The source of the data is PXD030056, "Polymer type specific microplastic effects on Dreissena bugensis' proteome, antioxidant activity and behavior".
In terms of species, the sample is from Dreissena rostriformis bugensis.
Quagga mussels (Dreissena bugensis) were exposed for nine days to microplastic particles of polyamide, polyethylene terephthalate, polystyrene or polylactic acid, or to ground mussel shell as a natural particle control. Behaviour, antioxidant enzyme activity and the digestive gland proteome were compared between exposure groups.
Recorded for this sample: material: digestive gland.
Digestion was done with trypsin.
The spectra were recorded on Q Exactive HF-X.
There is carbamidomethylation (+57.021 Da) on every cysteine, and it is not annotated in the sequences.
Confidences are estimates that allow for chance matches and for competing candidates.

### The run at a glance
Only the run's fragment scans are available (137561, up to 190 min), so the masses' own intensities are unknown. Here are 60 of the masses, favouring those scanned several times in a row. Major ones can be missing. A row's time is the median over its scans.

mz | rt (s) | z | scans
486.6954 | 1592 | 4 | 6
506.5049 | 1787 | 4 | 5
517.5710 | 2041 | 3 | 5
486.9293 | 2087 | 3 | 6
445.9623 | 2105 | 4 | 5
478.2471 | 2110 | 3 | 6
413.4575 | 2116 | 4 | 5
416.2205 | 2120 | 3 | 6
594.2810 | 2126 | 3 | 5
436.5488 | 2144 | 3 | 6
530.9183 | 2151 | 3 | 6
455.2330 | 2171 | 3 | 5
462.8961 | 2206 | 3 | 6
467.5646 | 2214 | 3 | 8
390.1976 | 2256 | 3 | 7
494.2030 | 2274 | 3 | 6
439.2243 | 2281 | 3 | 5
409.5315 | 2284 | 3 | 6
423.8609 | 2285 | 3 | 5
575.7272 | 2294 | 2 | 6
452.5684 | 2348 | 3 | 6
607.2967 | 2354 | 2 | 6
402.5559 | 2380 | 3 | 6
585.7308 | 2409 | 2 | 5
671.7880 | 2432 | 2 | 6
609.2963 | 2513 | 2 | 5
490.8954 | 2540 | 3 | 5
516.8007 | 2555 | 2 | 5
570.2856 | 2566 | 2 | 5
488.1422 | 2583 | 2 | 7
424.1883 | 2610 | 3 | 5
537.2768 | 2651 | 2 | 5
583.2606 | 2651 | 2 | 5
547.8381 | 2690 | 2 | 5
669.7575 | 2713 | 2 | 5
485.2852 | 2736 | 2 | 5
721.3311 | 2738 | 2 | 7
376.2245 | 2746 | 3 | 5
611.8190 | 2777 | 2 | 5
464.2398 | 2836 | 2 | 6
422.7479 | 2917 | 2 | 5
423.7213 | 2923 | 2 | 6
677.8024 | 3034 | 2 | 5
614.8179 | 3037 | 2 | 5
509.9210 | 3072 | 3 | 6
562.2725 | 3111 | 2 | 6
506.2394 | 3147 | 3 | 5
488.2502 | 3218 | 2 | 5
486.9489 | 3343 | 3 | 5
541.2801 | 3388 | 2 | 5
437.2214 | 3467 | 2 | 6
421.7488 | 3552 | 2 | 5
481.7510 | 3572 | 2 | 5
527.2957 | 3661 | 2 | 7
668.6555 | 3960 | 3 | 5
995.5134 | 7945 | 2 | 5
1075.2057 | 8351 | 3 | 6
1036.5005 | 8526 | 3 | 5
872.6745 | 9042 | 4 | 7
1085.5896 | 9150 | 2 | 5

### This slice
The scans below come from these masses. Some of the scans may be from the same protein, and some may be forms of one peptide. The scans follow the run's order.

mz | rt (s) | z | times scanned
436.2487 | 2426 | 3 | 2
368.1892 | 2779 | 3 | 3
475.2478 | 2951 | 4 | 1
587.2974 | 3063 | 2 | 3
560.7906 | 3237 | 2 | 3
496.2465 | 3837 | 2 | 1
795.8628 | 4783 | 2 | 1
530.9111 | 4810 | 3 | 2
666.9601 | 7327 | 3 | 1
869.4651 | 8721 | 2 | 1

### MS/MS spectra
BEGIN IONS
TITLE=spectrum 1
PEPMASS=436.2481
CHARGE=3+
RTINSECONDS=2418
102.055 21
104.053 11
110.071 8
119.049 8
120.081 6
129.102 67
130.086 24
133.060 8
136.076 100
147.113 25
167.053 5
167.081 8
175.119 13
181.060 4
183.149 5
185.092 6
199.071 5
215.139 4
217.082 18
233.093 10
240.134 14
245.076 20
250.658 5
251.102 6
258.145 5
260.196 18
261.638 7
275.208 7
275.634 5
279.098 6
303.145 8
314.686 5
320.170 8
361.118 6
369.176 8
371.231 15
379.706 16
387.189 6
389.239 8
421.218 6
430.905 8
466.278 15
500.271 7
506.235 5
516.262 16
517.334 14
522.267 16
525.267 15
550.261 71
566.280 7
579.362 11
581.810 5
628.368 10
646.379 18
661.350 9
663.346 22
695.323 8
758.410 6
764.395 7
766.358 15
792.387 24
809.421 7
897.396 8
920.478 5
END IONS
Assignment: KTSLETEIKEK with an M+1 precursor
Certainty: favoured
Fragment annotation: 102.055 is imm E | 129.102 is y1-H2O | 130.086 is y1-NH3 | 147.113 is y1 | 250.658 is y4-NH3++ | 258.145 is y2-H2O | 314.686 is y5-H2O++ | 517.334 is y4 | 628.368 is y5-H2O | 646.379 is y5
Probable second peptide in the scan: YDEMAECMKK/3 at m/z 435.52, with 275.208 is y2 | 279.098 is b2 | 566.280 is y4 | 695.323 is y5 | 766.358 is y6 | 897.396 is y7

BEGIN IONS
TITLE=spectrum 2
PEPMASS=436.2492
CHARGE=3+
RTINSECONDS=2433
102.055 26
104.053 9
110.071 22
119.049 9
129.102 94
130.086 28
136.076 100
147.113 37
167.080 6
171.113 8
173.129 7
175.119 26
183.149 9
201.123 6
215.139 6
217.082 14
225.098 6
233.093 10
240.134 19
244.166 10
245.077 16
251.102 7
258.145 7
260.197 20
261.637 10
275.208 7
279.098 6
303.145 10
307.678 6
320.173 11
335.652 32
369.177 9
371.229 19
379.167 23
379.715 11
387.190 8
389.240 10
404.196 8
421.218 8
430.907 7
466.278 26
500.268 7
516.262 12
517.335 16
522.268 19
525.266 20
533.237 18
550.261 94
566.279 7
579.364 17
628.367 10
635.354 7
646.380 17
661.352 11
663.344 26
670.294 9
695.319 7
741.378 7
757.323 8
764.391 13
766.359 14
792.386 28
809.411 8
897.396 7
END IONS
Assignment: KVEEEIIYKR
Certainty: favoured
Alternatives: KTSLETEIKEK with an M+1 precursor (outside chance)
The evidence is split between these peptides.
Fragment annotation for the leading candidate: 102.055 is imm E | 136.076 is imm Y | 175.119 is y1 | 466.278 is y3 | 579.364 is y4
Probable second peptide in the scan: YDEMAECMKK/3 at m/z 435.52, with 147.113 is y1 | 275.208 is y2 | 279.098 is b2 | 566.279 is y4 | 695.319 is y5 | 766.359 is y6 | 897.396 is y7

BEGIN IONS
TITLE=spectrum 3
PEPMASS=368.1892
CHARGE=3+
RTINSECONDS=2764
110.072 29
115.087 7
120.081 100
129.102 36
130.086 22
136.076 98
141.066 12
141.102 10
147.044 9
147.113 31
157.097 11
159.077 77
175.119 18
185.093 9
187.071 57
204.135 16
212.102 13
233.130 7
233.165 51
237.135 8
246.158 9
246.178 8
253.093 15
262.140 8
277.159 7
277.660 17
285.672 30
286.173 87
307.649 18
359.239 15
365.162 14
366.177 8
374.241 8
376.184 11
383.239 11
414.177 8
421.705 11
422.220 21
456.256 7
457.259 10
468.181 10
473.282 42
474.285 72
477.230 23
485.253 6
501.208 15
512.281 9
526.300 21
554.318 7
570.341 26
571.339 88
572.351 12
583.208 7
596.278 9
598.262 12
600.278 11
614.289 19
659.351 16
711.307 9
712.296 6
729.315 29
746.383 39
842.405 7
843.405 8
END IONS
Assignment: not identified

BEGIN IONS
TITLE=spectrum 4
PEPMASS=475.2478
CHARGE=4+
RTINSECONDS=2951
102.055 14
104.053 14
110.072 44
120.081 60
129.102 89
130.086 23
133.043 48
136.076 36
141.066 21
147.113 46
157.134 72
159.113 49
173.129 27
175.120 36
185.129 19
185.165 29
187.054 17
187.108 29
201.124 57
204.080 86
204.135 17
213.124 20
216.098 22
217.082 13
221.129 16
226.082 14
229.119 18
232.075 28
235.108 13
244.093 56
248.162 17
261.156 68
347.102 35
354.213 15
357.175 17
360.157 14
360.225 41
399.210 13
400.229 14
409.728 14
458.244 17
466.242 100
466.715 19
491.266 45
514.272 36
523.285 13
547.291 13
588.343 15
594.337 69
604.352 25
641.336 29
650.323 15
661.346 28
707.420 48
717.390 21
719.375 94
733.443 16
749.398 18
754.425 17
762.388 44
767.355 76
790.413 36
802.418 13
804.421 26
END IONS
Assignment: unidentified

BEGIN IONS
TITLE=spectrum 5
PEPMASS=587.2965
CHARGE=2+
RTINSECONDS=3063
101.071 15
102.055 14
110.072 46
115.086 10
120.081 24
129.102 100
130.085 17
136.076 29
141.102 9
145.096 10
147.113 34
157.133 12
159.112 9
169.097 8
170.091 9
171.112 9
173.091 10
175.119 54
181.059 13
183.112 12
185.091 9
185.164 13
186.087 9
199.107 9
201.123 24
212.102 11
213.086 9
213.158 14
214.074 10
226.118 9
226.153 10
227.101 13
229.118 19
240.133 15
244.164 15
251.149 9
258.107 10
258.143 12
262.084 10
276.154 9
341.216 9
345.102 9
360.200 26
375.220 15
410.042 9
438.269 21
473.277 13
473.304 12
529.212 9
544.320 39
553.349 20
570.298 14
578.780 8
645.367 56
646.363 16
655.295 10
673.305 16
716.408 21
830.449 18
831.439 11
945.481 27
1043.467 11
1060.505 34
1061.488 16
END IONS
Assignment: IDDNATAIANR
Certainty: secure
Fragment annotation: 175.119 is y1 | 201.123 is a2 | 229.118 is b2 | 345.102 is internal DDN | 360.200 is y3 | 544.320 is y5 | 578.780 is prec-NH3++ | 645.367 is y6 | 716.408 is y7 | 830.449 is y8 | 945.481 is y9 | 1043.467 is y10-NH3 | 1060.505 is y10

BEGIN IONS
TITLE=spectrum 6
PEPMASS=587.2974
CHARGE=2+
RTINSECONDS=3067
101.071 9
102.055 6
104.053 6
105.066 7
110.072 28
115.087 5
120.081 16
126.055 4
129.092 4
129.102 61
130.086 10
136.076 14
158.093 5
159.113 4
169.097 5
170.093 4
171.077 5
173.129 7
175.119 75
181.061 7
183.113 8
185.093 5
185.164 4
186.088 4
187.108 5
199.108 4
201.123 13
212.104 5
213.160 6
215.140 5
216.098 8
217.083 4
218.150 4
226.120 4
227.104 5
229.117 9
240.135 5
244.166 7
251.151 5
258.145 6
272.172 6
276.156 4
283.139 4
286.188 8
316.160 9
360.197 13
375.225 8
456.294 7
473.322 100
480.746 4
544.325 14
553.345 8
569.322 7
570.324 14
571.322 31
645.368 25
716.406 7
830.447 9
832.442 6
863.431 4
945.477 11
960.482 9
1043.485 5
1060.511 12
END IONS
Same precursor as scan 5 and at about the same time. The peaks in common include that scan's y1, y3, y5, y6, y7, y8, y9 and y10.
Assignment: IDDNATAIANR
Certainty: secure
Fragment annotation: 158.093 is y1-NH3 | 175.119 is y1 | 201.123 is a2 | 229.117 is b2 | 360.197 is y3 | 544.325 is y5 | 645.368 is y6 | 716.406 is y7 | 830.447 is y8 | 945.477 is y9 | 1043.485 is y10-NH3 | 1060.511 is y10

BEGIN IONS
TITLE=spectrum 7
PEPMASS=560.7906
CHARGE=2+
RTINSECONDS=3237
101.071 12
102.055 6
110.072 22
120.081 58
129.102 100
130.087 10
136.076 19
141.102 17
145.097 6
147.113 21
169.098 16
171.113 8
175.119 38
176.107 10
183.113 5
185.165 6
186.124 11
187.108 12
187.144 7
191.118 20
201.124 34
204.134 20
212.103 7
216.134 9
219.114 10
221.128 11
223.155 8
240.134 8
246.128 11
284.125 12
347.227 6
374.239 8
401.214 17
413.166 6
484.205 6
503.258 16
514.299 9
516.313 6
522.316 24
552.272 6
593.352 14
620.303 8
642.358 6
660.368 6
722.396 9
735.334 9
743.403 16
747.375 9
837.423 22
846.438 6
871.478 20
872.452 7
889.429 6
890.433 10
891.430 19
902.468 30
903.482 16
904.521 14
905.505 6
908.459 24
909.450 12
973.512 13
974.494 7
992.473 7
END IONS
Assignment: KGSIN(+0.98)MDGLGK
Certainty: probable
Fragment annotation: 129.102 is y1-H2O | 130.087 is y1-NH3 | 147.113 is y1 | 169.098 is b2-NH3 | 186.124 is b2 | 187.108 is y2-NH3 | 204.134 is y2 | 374.239 is y4 | 552.272 is prec-NH3++ | 620.303 is y6 | 735.334 is y7 | 992.473 is y10

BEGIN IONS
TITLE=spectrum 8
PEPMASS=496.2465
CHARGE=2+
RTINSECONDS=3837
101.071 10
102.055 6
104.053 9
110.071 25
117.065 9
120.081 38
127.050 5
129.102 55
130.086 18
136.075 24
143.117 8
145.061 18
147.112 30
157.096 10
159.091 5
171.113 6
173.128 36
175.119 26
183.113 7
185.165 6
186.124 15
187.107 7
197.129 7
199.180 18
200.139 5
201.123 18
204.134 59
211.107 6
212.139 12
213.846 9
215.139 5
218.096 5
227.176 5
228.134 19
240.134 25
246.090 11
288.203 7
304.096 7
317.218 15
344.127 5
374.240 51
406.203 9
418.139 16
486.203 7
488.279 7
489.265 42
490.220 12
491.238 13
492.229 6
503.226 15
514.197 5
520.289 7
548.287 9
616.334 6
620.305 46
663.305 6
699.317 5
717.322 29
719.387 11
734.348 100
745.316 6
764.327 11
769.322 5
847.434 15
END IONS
Compared with scan 7, this peptide measures about 129.09 Da lighter. Recurring here: scan 7's y1, y2, y4 and y6.
Assignment: GSINMDGLGK
Certainty: secure
Fragment annotation: 104.053 is imm M | 117.065 is a2 | 127.050 is b2-H2O | 129.102 is y1-H2O | 130.086 is y1-NH3 | 143.117 is internal GL-CO | 145.061 is b2 | 147.112 is y1 | 171.113 is internal GL | 173.128 is internal SI-CO | 183.113 is internal SI-H2O | 186.124 is y2-H2O | 187.107 is y2-NH3 | 200.139 is internal IN-CO | 201.123 is internal SI | 204.134 is y2 | 218.096 is internal NM-CO | 228.134 is internal IN | 240.134 is b3-H2O | 246.090 is internal NM | 304.096 is internal MDG | 317.218 is y3 | 374.240 is y4 | 418.139 is internal NMDG | 486.203 is b5-NH3 | 489.265 is y5 | 503.226 is b5 | 620.305 is y6 | 717.322 is y7-NH3 | 734.348 is y7 | 847.434 is y8

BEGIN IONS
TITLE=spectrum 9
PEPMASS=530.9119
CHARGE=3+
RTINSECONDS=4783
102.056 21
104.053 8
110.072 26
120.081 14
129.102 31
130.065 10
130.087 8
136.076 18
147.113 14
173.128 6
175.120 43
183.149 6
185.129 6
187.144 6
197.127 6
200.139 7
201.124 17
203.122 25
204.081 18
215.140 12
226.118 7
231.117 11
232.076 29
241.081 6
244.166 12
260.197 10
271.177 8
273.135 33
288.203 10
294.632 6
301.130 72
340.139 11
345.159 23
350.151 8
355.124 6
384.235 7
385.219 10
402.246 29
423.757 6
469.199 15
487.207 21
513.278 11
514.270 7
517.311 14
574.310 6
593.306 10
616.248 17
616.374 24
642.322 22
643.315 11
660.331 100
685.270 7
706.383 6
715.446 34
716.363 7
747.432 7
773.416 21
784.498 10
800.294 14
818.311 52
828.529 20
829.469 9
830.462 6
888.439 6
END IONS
Assignment: HYWT(+27.99)SDIEENIR
Certainty: favoured
Alternatives: HYWTS(+27.99)DIEENIR (outside chance)
The peaks do not settle the modification site.
Fragment annotation for the leading candidate: 102.056 is imm E | 110.072 is imm H | 136.076 is imm Y | 175.120 is y1 | 271.177 is y2-NH3 | 273.135 is a2 | 288.203 is y2 | 301.130 is b2 | 350.151 is internal YW | 384.235 is y3-H2O | 385.219 is y3-NH3 | 402.246 is y3 | 469.199 is b3-H2O | 487.207 is b3 | 513.278 is y4-H2O | 616.248 is b4 | 642.322 is y5-H2O | 660.331 is y5 | 685.270 is b5-H2O | 773.416 is y6 | 800.294 is b6-H2O | 818.311 is b6 | 888.439 is y7

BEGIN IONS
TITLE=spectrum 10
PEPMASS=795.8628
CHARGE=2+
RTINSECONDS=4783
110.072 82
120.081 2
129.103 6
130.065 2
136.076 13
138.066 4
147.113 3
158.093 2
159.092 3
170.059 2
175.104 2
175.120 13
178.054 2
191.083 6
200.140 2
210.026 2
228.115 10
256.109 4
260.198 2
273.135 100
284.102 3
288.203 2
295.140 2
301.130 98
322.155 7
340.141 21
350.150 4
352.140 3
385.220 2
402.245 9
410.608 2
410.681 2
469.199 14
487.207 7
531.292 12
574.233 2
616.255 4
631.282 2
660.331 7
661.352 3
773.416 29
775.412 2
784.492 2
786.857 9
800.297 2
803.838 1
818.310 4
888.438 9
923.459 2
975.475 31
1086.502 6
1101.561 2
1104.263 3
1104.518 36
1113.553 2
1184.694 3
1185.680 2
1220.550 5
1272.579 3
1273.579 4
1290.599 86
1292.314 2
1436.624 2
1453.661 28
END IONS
Assignment: HYWT(+27.99)SDIEENIR
Certainty: probable
Fragment annotation: 110.072 is imm H | 136.076 is imm Y | 158.093 is y1-NH3 | 159.092 is imm W | 175.120 is y1 | 273.135 is a2 | 288.203 is y2 | 301.130 is b2 | 322.155 is internal YW-CO | 350.150 is internal YW | 385.220 is y3-NH3 | 402.245 is y3 | 469.199 is b3-H2O | 487.207 is b3 | 531.292 is y4 | 616.255 is b4 | 660.331 is y5 | 773.416 is y6 | 786.857 is prec-H2O++ | 800.297 is b6-H2O | 818.310 is b6 | 888.438 is y7 | 975.475 is y8 | 1086.502 is y9-H2O | 1104.518 is y9 | 1272.579 is y10-H2O | 1273.579 is y10-NH3 | 1290.599 is y10 | 1436.624 is y11-NH3 | 1453.661 is y11

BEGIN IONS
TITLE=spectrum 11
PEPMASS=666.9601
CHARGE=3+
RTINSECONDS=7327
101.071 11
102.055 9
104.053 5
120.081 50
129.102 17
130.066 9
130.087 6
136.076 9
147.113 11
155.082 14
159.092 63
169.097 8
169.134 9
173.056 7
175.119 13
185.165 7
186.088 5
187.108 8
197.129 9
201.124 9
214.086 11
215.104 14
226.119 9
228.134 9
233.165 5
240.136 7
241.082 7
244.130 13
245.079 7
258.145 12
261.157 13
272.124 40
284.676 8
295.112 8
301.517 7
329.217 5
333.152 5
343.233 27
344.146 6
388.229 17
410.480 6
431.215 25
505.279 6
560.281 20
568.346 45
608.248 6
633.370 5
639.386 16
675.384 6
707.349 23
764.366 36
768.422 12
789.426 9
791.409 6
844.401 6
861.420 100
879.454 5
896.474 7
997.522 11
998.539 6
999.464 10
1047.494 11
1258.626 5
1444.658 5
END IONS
Assignment: VDEEGQFM(+15.99)WPGFGDNVR
Certainty: secure
Fragment annotation: 101.071 is imm Q | 102.055 is imm E | 104.053 is imm M | 120.081 is imm F | 155.082 is internal PG | 159.092 is imm W | 173.056 is internal GD | 175.119 is y1 | 186.088 is internal GQ | 187.108 is a2 | 215.104 is b2 | 245.079 is internal DE | 272.124 is y5-NH3++ | 295.112 is internal FM(+15.99) | 344.146 is b3 | 388.229 is y3 | 431.215 is y8++ | 560.281 is y5 | 707.349 is y6 | 764.366 is y7 | 844.401 is y8-NH3 | 861.420 is y8 | 1047.494 is y9

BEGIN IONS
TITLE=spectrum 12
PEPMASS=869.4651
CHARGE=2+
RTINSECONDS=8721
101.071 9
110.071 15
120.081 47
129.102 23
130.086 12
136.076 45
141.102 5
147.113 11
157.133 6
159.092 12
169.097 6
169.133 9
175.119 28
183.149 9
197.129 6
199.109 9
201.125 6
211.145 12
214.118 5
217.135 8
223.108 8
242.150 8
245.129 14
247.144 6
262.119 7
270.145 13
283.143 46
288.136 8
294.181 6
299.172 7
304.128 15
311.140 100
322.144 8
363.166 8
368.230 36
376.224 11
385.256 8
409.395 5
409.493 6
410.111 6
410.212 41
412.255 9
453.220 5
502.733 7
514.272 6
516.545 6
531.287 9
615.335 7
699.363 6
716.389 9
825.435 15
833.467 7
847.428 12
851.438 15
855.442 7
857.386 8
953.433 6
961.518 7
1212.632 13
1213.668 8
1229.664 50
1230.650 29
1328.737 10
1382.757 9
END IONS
Assignment: no reliable match

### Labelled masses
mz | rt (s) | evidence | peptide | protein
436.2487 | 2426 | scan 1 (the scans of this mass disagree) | KTSLETEIKEK with an M+1 precursor (uncertain) | -
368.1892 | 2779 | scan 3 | unlabelled | -
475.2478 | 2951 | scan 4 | unlabelled | -
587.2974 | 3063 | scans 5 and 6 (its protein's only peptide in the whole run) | IDDNATAIANR | Adenylate kinase (A0A9D4FH08) (rests on one peptide)
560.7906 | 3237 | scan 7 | KGSIN(+0.98)MDGLGK | phosphoenolpyruvate carboxykinase (GTP) (A0A9D4E6I1)
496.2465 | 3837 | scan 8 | GSINMDGLGK | phosphoenolpyruvate carboxykinase (GTP) (A0A9D4E6I1)
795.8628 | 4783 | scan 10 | HYWT(+27.99)SDIEENIR | phosphoenolpyruvate carboxykinase (GTP) (A0A9D4E6I1)
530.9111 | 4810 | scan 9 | HYWT(+27.99)SDIEENIR (site uncertain) | phosphoenolpyruvate carboxykinase (GTP) (A0A9D4E6I1)
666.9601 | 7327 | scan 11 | VDEEGQFM(+15.99)WPGFGDNVR | phosphoenolpyruvate carboxykinase (GTP) (A0A9D4E6I1)
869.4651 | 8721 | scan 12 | unlabelled | -

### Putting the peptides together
- Scans 7, 8, 9, 10 and 11: 4 peptides of phosphoenolpyruvate carboxykinase (GTP) (DPMN_174514, A0A9D4E6I1, Dreissena polymorpha). These scans cover residues 539-555, 582-592 and 604-615 of its 650 residues.